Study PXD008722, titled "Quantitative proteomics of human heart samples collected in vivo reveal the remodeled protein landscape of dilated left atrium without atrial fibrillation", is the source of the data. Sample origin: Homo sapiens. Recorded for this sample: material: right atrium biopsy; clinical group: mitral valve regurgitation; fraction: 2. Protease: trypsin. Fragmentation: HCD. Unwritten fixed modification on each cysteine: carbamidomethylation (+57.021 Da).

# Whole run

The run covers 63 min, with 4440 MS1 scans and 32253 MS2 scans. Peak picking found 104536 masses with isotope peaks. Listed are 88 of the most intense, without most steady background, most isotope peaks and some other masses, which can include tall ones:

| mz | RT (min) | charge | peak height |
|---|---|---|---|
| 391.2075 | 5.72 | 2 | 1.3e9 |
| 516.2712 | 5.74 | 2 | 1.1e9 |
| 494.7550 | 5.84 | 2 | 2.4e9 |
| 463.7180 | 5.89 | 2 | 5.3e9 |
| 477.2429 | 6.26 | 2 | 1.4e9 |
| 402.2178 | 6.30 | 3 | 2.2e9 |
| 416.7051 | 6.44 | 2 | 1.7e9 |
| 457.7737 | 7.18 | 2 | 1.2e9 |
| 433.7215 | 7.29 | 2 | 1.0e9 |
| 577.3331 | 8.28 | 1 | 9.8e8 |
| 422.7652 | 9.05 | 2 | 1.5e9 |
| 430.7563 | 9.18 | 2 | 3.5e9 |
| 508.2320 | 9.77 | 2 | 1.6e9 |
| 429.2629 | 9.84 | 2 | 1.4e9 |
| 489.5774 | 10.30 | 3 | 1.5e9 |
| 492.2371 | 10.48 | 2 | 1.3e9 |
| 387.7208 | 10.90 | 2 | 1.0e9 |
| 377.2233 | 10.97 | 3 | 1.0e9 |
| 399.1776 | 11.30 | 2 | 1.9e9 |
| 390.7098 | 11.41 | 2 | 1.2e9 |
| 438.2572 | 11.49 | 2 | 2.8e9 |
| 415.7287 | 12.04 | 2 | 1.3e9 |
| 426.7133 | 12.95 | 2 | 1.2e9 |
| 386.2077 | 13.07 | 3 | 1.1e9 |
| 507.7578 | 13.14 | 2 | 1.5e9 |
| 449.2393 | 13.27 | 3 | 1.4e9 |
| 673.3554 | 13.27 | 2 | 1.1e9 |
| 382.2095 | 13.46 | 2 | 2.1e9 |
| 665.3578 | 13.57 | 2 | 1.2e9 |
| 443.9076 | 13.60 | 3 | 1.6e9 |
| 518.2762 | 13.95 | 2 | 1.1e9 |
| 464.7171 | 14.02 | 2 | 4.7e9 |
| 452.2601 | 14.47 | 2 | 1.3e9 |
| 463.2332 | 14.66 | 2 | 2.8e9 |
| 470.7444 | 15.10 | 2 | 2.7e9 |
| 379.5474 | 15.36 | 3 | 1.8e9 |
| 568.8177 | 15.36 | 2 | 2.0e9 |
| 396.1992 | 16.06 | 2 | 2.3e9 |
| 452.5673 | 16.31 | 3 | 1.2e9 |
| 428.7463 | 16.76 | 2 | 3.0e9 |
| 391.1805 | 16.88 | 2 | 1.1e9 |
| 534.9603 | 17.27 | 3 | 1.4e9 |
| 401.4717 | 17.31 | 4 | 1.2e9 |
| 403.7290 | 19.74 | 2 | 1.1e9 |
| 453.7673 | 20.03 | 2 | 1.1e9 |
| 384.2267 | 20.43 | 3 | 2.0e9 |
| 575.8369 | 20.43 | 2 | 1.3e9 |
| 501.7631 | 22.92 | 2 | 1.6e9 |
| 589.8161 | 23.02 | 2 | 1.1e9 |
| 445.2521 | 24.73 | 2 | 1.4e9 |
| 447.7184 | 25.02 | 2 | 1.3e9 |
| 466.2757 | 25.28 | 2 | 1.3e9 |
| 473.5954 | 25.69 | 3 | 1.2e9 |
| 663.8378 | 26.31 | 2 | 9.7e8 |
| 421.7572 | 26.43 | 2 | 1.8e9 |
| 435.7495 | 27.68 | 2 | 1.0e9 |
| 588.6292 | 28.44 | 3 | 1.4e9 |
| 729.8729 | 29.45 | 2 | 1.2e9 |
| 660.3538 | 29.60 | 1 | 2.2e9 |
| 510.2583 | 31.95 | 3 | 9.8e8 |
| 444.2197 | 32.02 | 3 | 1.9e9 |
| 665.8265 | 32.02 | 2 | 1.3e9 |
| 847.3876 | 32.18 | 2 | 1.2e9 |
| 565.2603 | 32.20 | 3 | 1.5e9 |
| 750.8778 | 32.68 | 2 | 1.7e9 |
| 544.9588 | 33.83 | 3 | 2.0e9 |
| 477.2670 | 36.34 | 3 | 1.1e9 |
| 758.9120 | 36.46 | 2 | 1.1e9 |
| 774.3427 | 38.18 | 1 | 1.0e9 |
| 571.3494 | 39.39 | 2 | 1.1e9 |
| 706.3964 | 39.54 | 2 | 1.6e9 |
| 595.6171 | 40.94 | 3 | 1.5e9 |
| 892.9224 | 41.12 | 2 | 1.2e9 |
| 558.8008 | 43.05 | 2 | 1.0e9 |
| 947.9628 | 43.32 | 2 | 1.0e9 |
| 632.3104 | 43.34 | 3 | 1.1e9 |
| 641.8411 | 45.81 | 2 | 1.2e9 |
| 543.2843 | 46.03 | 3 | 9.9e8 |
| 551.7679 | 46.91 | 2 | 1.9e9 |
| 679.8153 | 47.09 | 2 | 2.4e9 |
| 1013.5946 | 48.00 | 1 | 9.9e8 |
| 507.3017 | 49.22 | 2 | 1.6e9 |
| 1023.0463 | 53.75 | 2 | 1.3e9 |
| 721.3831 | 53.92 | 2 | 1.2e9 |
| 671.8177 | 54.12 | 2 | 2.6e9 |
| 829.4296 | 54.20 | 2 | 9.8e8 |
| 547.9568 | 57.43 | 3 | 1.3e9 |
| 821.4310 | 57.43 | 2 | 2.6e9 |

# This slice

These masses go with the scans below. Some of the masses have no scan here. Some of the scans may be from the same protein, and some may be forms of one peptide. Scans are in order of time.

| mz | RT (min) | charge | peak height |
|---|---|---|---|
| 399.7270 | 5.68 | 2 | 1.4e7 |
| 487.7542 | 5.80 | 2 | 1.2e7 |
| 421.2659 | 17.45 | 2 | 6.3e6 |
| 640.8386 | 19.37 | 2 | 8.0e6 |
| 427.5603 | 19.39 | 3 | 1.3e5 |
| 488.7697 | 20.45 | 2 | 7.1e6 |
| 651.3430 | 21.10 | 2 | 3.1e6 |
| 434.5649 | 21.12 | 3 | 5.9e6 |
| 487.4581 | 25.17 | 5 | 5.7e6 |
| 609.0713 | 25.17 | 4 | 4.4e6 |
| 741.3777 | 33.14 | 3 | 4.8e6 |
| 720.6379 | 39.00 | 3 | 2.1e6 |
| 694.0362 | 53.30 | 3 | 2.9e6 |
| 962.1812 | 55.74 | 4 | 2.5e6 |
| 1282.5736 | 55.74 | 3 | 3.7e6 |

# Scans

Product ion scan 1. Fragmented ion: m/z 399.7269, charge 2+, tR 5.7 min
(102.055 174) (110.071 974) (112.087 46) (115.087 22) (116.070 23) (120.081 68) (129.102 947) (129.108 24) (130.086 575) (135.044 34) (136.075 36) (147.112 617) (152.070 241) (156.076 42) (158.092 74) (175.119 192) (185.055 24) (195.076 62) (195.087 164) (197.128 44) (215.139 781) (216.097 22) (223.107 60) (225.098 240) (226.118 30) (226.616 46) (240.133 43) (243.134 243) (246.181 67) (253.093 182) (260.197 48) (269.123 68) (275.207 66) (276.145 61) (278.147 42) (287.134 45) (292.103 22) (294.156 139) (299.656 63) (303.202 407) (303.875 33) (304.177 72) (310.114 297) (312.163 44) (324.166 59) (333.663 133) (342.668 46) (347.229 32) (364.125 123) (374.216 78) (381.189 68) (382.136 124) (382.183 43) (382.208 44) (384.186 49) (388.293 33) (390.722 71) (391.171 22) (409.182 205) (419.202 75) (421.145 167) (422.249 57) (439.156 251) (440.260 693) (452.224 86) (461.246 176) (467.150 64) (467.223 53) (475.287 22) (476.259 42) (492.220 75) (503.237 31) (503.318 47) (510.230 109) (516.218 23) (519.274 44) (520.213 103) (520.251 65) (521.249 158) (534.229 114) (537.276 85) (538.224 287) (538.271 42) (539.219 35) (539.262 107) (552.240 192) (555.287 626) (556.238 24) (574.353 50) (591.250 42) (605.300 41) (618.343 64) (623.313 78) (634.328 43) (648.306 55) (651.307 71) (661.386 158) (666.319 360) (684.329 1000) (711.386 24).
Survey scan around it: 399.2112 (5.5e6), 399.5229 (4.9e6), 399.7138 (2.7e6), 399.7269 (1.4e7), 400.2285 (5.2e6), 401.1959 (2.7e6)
Fragment matches: 147.112: y1, 260.197: y2, 347.229: y3, 475.287: y4, 574.353: y5, 661.386: y6, 225.098: b2, 324.166: b3, 452.224: b4, 226.616: b4(2+), 129.102: y1-H2O, 130.086: y1-NH3, 521.249: b5-H2O, 634.328: b6-H2O, 390.722: p-H2O(2+), 110.071: imm H
Potential peptides:
1. HSVQSIK (99%)
Source protein: FH1/FH2 domain-containing protein 3 (FHOD3, Q2V2M9)

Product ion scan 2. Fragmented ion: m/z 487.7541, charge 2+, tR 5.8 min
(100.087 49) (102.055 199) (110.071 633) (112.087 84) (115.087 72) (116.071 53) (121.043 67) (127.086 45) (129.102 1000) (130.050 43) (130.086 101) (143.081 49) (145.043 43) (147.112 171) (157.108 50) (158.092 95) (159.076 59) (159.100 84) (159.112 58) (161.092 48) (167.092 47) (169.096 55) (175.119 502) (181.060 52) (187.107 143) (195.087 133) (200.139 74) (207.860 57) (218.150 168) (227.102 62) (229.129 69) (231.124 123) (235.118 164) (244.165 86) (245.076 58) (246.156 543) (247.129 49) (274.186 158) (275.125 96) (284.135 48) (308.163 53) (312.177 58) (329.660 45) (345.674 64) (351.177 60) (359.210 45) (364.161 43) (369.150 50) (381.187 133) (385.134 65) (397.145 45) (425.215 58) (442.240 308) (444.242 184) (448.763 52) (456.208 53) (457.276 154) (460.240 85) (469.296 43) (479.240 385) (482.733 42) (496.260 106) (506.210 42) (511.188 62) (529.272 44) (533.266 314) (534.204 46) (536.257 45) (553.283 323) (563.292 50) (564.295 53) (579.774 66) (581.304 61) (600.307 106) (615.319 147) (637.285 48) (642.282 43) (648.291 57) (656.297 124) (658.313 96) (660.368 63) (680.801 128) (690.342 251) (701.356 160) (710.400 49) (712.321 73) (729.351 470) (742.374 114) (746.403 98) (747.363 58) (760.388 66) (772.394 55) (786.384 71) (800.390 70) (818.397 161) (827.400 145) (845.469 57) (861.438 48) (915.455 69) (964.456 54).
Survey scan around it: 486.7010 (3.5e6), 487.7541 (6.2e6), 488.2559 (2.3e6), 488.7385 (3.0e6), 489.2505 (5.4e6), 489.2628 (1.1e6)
Fragment matches: 175.119: y1, 246.156: y2, 533.266: y5, 648.291: y6, 747.363: y7, 818.397: y8, 442.240: b4, 529.272: b5, 600.307: b6, 729.351: b7, 800.390: b8, 157.108: y1-H2O, 158.092: y1-NH3, 229.129: y2-NH3, 425.215: b4-NH3, 712.321: b7-NH3, 701.356: a7, 772.394: a8, 479.240: p-NH3(2+), 102.055: imm E, 112.087: imm R-NH3
Potential peptides:
1. RAVDSAEAR (99%)
Source protein: Intraflagellar transport protein 27 homolog (IFT27, Q9BW83)

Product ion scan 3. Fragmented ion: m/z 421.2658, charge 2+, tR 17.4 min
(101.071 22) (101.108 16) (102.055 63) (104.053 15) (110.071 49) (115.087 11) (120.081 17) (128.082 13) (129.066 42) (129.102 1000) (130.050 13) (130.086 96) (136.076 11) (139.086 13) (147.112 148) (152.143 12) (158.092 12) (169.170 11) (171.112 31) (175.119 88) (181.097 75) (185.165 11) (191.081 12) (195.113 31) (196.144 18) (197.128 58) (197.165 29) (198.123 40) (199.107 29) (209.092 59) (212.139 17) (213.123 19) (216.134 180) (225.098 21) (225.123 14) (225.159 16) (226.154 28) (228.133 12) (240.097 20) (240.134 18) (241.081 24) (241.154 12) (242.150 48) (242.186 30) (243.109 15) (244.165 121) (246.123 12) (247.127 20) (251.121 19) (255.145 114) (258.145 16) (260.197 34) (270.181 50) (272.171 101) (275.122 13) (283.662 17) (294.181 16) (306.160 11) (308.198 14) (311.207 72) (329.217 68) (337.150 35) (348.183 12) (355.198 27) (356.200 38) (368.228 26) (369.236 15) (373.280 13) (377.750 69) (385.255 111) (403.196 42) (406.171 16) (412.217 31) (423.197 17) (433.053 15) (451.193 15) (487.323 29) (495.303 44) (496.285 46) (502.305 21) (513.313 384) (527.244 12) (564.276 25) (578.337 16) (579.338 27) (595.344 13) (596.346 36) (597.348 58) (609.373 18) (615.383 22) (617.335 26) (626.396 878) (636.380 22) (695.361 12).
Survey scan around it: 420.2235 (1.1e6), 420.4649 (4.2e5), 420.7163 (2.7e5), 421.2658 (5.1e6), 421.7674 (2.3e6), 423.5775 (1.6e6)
Fragment matches: 175.119: y1, 272.171: y2, 385.255: y3, 513.313: y4, 626.396: y5, 377.750: y6(2+), 216.134: b2, 329.217: b3, 158.092: y1-NH3, 255.145: y2-NH3, 368.228: y3-NH3, 495.303: y4-H2O, 496.285: y4-NH3, 609.373: y5-NH3, 369.236: y6-NH3(2+), 198.123: b2-H2O, 199.107: b2-NH3, 311.207: b3-H2O, 242.150: int(LQ), 242.186: int(KL), 101.071: imm Q, 101.108: imm K
Potential peptides:
1. SKLQLPR (99%)
Source protein: Plasminogen receptor (KT) (PLGRKT, Q9HBL7)

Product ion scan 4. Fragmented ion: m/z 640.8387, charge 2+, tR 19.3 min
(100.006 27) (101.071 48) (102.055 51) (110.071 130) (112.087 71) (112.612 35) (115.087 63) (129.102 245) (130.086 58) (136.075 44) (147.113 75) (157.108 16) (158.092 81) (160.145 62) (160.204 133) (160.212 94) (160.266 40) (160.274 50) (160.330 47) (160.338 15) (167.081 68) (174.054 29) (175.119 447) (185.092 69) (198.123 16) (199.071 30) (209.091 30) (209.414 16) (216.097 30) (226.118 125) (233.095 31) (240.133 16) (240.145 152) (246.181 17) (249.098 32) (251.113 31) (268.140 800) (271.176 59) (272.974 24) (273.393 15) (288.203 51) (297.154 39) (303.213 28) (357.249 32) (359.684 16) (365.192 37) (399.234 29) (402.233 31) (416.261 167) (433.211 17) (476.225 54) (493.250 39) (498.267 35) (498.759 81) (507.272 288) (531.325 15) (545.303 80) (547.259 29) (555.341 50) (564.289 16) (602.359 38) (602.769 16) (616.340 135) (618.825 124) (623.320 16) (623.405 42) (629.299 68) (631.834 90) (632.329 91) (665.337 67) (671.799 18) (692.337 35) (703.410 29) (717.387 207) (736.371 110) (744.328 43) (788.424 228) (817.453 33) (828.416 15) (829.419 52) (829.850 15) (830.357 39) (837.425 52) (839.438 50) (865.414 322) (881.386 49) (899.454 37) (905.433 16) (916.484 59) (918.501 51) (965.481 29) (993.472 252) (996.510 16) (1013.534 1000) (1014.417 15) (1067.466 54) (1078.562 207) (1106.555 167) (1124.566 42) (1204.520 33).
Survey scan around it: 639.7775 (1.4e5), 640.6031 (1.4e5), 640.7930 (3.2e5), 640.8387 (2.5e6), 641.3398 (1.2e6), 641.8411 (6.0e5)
Fragment matches: 175.119: y1, 288.203: y2, 416.261: y3, 545.303: y4, 616.340: y5, 717.387: y6, 788.424: y7, 916.484: y8, 1013.534: y9, 507.272: y9(2+), 268.140: b2, 365.192: b3, 493.250: b4, 564.289: b5, 665.337: b6, 736.371: b7, 865.414: b8, 433.211: b8(2+), 993.472: b9, 1106.555: b10, 157.108: y1-H2O, 158.092: y1-NH3, 271.176: y2-NH3, 399.234: y3-NH3, 899.454: y8-NH3, 996.510: y9-NH3, 498.267: y9-H2O(2+), 498.759: y9-NH3(2+), 251.113: b2-NH3, 476.225: b4-NH3, 547.259: b5-NH3, 359.684: b7-H2O(2+), 240.145: a2, 837.425: a8, 965.481: a9, 1078.562: a10, 631.834: p-H2O(2+), 632.329: p-NH3(2+), 198.123: int(PQ-CO), 226.118: int(PQ), 297.154: int(PQA), 101.071: imm Q, 102.055: imm E, 112.087: imm R-NH3
Potential peptides:
1. (-17.03)-QRPQATAEQIR (99%)
Source protein: Ubiquitin-associated protein 2-like (UBAP2L, Q14157)

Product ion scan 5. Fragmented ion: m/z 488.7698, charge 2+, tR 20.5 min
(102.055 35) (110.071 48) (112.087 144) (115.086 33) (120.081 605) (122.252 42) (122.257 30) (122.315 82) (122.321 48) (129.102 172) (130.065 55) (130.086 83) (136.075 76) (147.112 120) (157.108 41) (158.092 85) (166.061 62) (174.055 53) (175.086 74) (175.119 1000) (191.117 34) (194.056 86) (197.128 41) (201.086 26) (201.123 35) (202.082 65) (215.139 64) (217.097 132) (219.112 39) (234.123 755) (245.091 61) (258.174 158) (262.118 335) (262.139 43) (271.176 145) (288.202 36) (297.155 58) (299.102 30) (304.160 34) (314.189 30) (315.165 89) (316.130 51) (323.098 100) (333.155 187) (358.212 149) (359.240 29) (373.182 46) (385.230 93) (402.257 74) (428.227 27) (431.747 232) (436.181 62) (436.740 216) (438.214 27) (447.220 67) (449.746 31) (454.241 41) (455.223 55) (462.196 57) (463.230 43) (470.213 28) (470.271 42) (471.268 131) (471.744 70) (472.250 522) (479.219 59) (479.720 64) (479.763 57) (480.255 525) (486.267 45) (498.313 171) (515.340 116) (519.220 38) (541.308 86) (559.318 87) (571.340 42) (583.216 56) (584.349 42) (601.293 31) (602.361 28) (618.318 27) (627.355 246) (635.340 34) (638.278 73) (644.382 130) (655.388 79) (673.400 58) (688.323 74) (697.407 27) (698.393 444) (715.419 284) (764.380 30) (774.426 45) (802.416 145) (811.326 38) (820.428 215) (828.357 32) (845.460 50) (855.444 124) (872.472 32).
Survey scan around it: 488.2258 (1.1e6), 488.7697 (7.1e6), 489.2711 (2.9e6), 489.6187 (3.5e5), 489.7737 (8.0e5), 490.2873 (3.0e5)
Fragment matches: 175.119: y1, 402.257: y3, 515.340: y4, 258.174: y4(2+), 644.382: y5, 715.419: y6, 358.212: y6(2+), 431.747: y7(2+), 262.118: b2, 333.155: b3, 462.196: b4, 802.416: b7, 157.108: y1-H2O, 158.092: y1-NH3, 314.189: y2-NH3, 385.230: y3-NH3, 498.313: y4-NH3, 627.355: y5-NH3, 697.407: y6-H2O, 698.393: y6-NH3, 845.460: y7-NH3, 245.091: b2-NH3, 316.130: b3-NH3, 234.123: a2, 774.426: a7, 479.763: p-H2O(2+), 480.255: p-NH3(2+), 191.117: int(FA-CO), 201.086: int(AE), 219.112: int(FA), 470.271: int(ELAR), 102.055: imm E, 112.087: imm R-NH3, 120.081: imm F
Potential peptides:
1. NFAELARR (99%)
Source protein: Peptidyl-prolyl cis-trans isomerase-like 1 (PPIL1, Q9Y3C6)

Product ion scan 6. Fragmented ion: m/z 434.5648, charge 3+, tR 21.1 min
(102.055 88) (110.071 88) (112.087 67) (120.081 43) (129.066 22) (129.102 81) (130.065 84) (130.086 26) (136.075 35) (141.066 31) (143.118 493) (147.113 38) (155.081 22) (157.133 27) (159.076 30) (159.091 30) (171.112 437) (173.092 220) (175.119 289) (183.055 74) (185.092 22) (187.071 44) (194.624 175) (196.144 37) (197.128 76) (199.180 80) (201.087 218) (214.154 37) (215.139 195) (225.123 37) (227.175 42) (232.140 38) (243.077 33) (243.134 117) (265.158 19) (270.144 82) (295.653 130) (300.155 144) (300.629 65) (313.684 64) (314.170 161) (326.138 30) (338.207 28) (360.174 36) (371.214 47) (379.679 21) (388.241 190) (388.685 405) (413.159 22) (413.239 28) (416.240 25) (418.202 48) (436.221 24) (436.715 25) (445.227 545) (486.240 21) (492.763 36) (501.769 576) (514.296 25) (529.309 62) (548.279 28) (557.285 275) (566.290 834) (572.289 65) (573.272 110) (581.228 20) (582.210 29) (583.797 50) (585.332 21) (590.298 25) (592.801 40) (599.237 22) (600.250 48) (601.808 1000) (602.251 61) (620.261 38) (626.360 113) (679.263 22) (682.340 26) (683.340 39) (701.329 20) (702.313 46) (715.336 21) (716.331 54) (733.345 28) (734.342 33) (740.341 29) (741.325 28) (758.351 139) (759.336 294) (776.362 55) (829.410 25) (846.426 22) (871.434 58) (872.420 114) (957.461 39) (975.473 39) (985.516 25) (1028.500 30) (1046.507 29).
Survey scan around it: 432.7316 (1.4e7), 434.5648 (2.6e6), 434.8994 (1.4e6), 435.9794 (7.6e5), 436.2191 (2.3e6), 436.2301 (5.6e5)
Fragment matches: 175.119: y1, 388.241: y3, 194.624: y3(2+), 590.298: y5, 295.653: y5(2+), 360.174: y6(2+), 776.362: y7, 388.685: y7(2+), 445.227: y8(2+), 501.769: y9(2+), 566.290: y10(2+), 601.808: y11(2+), 171.112: b2, 300.155: b3, 413.239: b4, 371.214: y3-NH3, 486.240: y4-NH3, 243.134: y4-H2O(2+), 572.289: y5-H2O, 573.272: y5-NH3, 701.329: y6-H2O, 702.313: y6-NH3, 758.351: y7-H2O, 759.336: y7-NH3, 379.679: y7-H2O(2+), 871.434: y8-H2O, 872.420: y8-NH3, 436.221: y8-H2O(2+), 436.715: y8-NH3(2+), 492.763: y9-H2O(2+), 557.285: y10-H2O(2+), 592.801: y11-H2O(2+), 143.118: a2, 159.076: int(GE-CO), 173.092: int(AE-CO), 187.071: int(GE), 199.180: int(LL-CO), 201.087: int(AE), 227.175: int(LL), 314.170: int(AEL), 102.055: imm E, 112.087: imm R-NH3
Potential peptides:
1. VAELLGESDGRR (99%)
Source protein: Kinesin light chain 4 (KLC4, Q9NSK0)

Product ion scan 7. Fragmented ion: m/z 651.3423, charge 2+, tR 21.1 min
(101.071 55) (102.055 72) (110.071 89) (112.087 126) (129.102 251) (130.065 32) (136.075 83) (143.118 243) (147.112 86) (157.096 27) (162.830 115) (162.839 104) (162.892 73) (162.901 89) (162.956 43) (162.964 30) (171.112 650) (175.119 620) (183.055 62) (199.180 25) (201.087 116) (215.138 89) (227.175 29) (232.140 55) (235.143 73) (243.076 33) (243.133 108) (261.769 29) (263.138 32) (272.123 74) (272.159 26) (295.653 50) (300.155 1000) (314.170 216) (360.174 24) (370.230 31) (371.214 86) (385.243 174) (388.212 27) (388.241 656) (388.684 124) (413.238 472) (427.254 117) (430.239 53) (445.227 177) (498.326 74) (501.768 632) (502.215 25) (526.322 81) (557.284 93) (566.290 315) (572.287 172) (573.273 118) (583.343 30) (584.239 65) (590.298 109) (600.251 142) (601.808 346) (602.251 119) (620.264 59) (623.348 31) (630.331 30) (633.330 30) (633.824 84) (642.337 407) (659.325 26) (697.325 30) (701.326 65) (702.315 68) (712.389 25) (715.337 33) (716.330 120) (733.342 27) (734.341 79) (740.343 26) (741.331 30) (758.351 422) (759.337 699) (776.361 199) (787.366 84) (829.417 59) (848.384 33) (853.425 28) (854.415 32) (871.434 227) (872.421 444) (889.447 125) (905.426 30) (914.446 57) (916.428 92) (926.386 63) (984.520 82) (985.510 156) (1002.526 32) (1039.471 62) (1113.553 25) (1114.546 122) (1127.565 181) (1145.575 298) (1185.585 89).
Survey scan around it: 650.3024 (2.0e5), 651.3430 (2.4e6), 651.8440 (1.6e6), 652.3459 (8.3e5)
The same neutral mass as scan 6, at another charge and at about the same time. Shared peaks include scan 6's y5, y6(2+), y7, y7(2+), y8(2+), y9(2+), y10(2+) and y11(2+).
Fragment matches: 175.119: y1, 388.241: y3, 590.298: y5, 360.174: y6(2+), 776.361: y7, 388.684: y7(2+), 889.447: y8, 445.227: y8(2+), 1002.526: y9, 501.768: y9(2+), 566.290: y10(2+), 601.808: y11(2+), 171.112: b2, 300.155: b3, 413.238: b4, 526.322: b5, 583.343: b6, 712.389: b7, 914.446: b9, 1127.565: b11, 370.230: y3-H2O, 371.214: y3-NH3, 572.287: y5-H2O, 573.273: y5-NH3, 701.326: y6-H2O, 702.315: y6-NH3, 758.351: y7-H2O, 759.337: y7-NH3, 871.434: y8-H2O, 872.421: y8-NH3, 984.520: y9-H2O, 985.510: y9-NH3, 1113.553: y10-H2O, 1114.546: y10-NH3, 557.284: y10-H2O(2+), 1185.585: y11-NH3, 143.118: a2, 272.159: a3, 385.243: a4, 498.326: a5, 642.337: p-H2O(2+), 199.180: int(LL-CO), 201.087: int(AE), 215.138: int(EL-CO), 227.175: int(LL), 243.133: int(EL), 314.170: int(AEL), 427.254: int(AELL), 102.055: imm E, 112.087: imm R-NH3
Potential peptides:
1. VAELLGESDGRR (99%)
Source protein: Kinesin light chain 4 (KLC4, Q9NSK0)

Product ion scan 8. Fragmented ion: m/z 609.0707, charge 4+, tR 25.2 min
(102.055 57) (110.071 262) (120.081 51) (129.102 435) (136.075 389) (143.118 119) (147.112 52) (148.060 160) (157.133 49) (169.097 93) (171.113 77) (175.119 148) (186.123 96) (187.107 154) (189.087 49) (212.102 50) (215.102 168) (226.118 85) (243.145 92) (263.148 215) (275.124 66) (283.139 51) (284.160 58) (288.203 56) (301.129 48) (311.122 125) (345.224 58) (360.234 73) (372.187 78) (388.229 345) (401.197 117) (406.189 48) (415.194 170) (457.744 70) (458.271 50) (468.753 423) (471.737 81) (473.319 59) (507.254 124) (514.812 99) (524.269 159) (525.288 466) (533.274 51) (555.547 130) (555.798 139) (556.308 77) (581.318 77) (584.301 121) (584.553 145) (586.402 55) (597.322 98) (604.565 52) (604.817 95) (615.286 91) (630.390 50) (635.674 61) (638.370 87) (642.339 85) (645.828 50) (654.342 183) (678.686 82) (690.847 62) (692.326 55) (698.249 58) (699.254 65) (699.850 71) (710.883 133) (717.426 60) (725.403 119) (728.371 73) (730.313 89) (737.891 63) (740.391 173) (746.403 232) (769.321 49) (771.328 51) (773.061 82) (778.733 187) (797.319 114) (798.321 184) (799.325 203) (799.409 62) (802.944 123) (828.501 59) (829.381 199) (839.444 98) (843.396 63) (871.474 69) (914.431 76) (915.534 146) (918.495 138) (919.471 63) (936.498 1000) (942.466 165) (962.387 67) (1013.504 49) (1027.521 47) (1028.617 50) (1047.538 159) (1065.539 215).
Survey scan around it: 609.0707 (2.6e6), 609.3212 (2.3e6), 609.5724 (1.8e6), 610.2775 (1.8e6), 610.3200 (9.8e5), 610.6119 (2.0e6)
Fragment matches: 175.119: y1, 388.229: y4, 525.288: y5, 263.148: y5(2+), 638.370: y6, 725.403: y7, 839.444: y8, 936.498: y9, 468.753: y9(2+), 1065.539: y10, 533.274: y10(2+), 597.322: y11(2+), 654.342: y12(2+), 710.883: y13(2+), 746.403: y14(2+), 802.944: y15(2+), 871.474: y16(2+), 581.318: y16(3+), 635.674: y17(3+), 678.686: y18(3+), 740.391: y20(3+), 555.547: y20(4+), 778.733: y21(3+), 584.301: y21(4+), 215.102: b2, 692.326: b6, 829.381: b7, 415.194: b7(2+), 942.466: b8, 471.737: b8(2+), 1013.504: b9, 507.254: b9(2+), 918.495: y9-H2O, 919.471: y9-NH3, 1047.538: y10-H2O, 524.269: y10-H2O(2+), 645.828: y12-NH3(2+), 737.891: y14-NH3(2+), 406.189: b7-H2O(2+), 187.107: a2, 604.565: p-H2O(4+), 604.817: p-NH3(4+), 186.123: int(GK), 212.102: int(PN), 243.145: int(NK), 301.129: int(YH), 372.187: int(NKE), 102.055: imm E, 110.071: imm H, 136.075: imm Y, 555.798: y20(4+) iso1, 584.553: y21(4+) iso1
Potential peptides:
1. VDGKEYHLAINKEPNSLHGGVR (99%)
Source protein: Galactose mutarotase (GALM, Q96C23)

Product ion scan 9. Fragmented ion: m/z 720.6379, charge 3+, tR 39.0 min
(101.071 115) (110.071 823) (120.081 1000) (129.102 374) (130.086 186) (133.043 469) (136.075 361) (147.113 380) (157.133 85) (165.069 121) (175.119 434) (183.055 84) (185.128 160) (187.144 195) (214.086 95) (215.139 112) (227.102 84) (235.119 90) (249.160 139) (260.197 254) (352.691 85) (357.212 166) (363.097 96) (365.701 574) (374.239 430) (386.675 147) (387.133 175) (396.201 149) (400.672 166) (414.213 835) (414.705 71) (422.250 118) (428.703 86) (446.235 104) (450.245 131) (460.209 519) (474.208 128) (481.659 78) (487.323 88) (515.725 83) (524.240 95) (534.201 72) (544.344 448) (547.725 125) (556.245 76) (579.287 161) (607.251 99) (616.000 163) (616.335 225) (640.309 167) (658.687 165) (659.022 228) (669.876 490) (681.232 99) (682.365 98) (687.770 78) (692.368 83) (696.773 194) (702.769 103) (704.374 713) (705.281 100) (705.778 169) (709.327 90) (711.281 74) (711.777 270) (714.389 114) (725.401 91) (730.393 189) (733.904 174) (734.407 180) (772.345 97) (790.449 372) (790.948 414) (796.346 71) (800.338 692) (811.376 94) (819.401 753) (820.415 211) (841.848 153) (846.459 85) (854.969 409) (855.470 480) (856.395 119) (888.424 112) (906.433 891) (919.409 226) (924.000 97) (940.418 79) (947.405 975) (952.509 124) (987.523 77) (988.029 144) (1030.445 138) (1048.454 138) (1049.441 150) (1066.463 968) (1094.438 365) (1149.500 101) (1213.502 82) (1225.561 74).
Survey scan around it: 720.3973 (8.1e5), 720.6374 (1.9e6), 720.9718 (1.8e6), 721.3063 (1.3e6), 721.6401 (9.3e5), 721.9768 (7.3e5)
Fragment matches: 147.113: y1, 260.197: y2, 374.239: y3, 487.323: y4, 544.344: y5, 704.374: y6, 352.691: y6(2+), 819.401: y7, 906.433: y8, 1066.463: y9, 1213.502: y10, 607.251: y10(2+), 414.213: b3, 640.309: b5, 800.338: b6, 400.672: b6(2+), 947.405: b7, 474.208: b7(2+), 1094.438: b8, 547.725: b8(2+), 129.102: y1-H2O, 130.086: y1-NH3, 357.212: y3-NH3, 888.424: y8-H2O, 1048.454: y9-H2O, 1049.441: y9-NH3, 1149.500: y10-CH4SO, 396.201: b3-H2O, 1030.445: b8-CH4SO, 249.160: a2, 772.345: a6, 919.409: a7, 227.102: int(PE), 235.119: int(HP), 363.097: int(CSD), 387.133: int(PEC), 534.201: int(PECF), 681.232: int(PECFM(+15.99)), 110.071: imm H, 120.081: imm F, 133.043: imm C(cam), 136.075: imm Y
Potential peptides:
1. LYHPECFM(+15.99)CSDCGLNLK (99%)
Source protein: PDZ and LIM domain protein 4 (PDLIM4, P50479)
Likely also present: LAAGHELQPLAIVDQRPSSR (3+), giving 175.119: y1, 185.128: b2, 446.235: y4, 450.245: b5, 579.287: b6, 692.368: b7, 730.393: y6

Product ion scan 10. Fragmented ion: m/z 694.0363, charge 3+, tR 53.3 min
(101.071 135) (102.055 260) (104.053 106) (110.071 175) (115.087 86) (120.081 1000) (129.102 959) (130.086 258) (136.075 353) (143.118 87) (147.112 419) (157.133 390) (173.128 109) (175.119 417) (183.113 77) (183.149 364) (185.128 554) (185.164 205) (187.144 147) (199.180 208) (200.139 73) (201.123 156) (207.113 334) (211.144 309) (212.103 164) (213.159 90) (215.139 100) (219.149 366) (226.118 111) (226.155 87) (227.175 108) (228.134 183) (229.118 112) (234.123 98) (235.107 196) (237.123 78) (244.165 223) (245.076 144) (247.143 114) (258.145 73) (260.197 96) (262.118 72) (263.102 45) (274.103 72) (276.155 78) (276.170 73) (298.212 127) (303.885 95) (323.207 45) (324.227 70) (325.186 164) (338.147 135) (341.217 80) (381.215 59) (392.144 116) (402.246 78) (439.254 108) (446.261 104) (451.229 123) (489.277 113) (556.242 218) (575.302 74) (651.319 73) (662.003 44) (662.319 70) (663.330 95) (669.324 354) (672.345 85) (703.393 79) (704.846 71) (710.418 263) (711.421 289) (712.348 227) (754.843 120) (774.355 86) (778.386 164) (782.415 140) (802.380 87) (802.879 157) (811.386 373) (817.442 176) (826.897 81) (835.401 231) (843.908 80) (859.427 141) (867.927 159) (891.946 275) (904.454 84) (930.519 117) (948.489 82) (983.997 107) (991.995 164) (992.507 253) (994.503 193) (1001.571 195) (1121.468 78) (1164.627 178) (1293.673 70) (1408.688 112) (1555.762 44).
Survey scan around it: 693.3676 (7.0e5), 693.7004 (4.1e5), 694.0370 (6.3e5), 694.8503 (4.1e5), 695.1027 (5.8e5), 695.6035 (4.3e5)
Fragment matches: 147.112: y1, 276.155: y2, 446.261: y4, 575.302: y5, 703.393: y6, 817.442: y7, 930.519: y8, 1001.571: y9, 1164.627: y10, 1293.673: y11, 1408.688: y12, 704.846: y12(2+), 1555.762: y13, 778.386: y13(2+), 835.401: y14(2+), 891.946: y15(2+), 948.489: y16(2+), 983.997: y17(2+), 185.128: b2, 298.212: b3, 129.102: y1-H2O, 130.086: y1-NH3, 258.145: y2-H2O, 826.897: y14-NH3(2+), 157.133: a2, 341.217: int(ILN), 392.144: int(FDE), 102.055: imm E, 120.081: imm F, 136.075: imm Y
Potential peptides:
1. IAILNFDEYALNKEGIEK (99%)
Source protein: FH1/FH2 domain-containing protein 3 (FHOD3, Q2V2M9)

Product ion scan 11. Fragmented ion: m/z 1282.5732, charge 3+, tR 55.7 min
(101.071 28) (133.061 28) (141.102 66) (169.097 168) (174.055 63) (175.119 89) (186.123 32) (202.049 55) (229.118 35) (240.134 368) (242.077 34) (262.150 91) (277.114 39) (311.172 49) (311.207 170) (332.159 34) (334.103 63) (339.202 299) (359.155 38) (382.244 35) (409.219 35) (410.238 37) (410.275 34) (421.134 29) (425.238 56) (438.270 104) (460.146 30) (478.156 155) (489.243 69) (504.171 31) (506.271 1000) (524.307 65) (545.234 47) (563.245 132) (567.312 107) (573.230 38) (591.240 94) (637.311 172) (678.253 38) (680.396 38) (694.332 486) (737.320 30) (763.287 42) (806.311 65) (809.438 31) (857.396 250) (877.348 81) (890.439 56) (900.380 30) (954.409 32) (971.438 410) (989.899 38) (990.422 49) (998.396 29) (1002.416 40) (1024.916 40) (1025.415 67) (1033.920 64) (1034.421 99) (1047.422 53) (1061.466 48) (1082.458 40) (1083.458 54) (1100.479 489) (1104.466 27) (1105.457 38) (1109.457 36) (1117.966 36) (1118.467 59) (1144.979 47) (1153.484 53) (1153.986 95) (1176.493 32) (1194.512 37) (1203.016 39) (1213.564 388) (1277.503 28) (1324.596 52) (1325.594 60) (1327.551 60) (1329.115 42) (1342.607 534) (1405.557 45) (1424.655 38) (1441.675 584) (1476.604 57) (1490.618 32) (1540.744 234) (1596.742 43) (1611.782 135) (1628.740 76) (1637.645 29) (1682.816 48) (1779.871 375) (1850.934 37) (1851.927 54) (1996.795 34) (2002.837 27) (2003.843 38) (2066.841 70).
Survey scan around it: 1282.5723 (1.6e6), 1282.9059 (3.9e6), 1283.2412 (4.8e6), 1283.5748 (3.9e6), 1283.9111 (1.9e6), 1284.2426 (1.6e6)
Fragment matches: 175.119: y1, 262.150: y2, 409.219: y3, 506.271: y4, 637.311: y5, 694.332: y6, 857.396: y7, 971.438: y8, 1100.479: y9, 1213.564: y10, 1342.607: y11, 1441.675: y12, 1540.744: y13, 1611.782: y14, 1682.816: y15, 1779.871: y16, 890.439: y16(2+), 478.156: b4, 591.240: b5, 763.287: b7, 1327.551: b12, 1490.618: b13, 1637.645: b14, 998.396: b17(2+), 2066.841: b18, 1033.920: b18(2+), 1117.966: b20(2+), 1153.484: b21(2+), 1203.016: b22(2+), 489.243: y4-NH3, 954.409: y8-NH3, 1083.458: y9-NH3, 1324.596: y11-H2O, 1424.655: y12-NH3, 242.077: b3-H2O, 460.146: b4-H2O, 573.230: b5-H2O, 2002.837: b18-CH4SO, 1024.916: b18-H2O(2+), 1025.415: b18-NH3(2+), 1109.457: b20-NH3(2+), 1144.979: b21-NH3(2+), 1194.512: b22-NH3(2+), 563.245: a5, 141.102: int(AP-CO), 169.097: int(AP), 229.118: int(VE), 240.134: int(APA), 311.172: int(APAA), 332.159: int(W(+31.99)L), 334.103: int(DW(+31.99)), 339.202: int(PAAV), 359.155: int(TEQ), 421.134: int(SDW(+31.99)), 438.270: int(PAAVV), 567.312: int(PAAVVE), 101.071: imm Q, 1034.421: b18(2+) iso1, 1118.467: b20(2+) iso1, 1153.986: b21(2+) iso1, 1325.594: y11-H2O iso1, 2003.843: b18-CH4SO iso1
Potential peptides:
1. GSDW(+31.99)LGDQDAIHYM(+15.99)TEQAPAAVVELENYGMPFSR (90%)
Source protein: Succinate dehydrogenase [ubiquinone] flavoprotein subunit, mitochondrial (SDHA, P31040)

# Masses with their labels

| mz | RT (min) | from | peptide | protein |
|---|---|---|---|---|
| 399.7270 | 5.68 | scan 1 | HSVQSIK | FHOD3 |
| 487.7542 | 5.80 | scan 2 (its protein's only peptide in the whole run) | RAVDSAEAR | IFT27 (rests on one peptide) |
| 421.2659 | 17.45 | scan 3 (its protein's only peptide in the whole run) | SKLQLPR | PLGRKT (rests on one peptide) |
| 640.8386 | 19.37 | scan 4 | (-17.03)-QRPQATAEQIR | UBAP2L |
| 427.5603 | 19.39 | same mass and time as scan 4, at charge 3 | (-17.03)-QRPQATAEQIR | UBAP2L |
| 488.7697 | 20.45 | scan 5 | NFAELARR | PPIL1 |
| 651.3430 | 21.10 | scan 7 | VAELLGESDGRR | KLC4 |
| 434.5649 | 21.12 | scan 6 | VAELLGESDGRR | KLC4 |
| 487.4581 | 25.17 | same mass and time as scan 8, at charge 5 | VDGKEYHLAINKEPNSLHGGVR | GALM |
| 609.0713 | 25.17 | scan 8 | VDGKEYHLAINKEPNSLHGGVR | GALM |
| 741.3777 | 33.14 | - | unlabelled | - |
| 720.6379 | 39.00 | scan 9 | LYHPECFM(+15.99)CSDCGLNLK | PDLIM4 |
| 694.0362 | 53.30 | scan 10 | IAILNFDEYALNKEGIEK | FHOD3 |
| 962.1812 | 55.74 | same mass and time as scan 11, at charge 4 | GSDW(+31.99)LGDQDAIHYM(+15.99)TEQAPAAVVELENYGMPFSR | SDHA |
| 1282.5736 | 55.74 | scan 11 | GSDW(+31.99)LGDQDAIHYM(+15.99)TEQAPAAVVELENYGMPFSR | SDHA |

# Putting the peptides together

- Scans 1 and 10: 2 peptides of FH1/FH2 domain-containing protein 3 (FHOD3, Q2V2M9). These scans cover residues 365-371 and 984-1001 of its 1422 residues.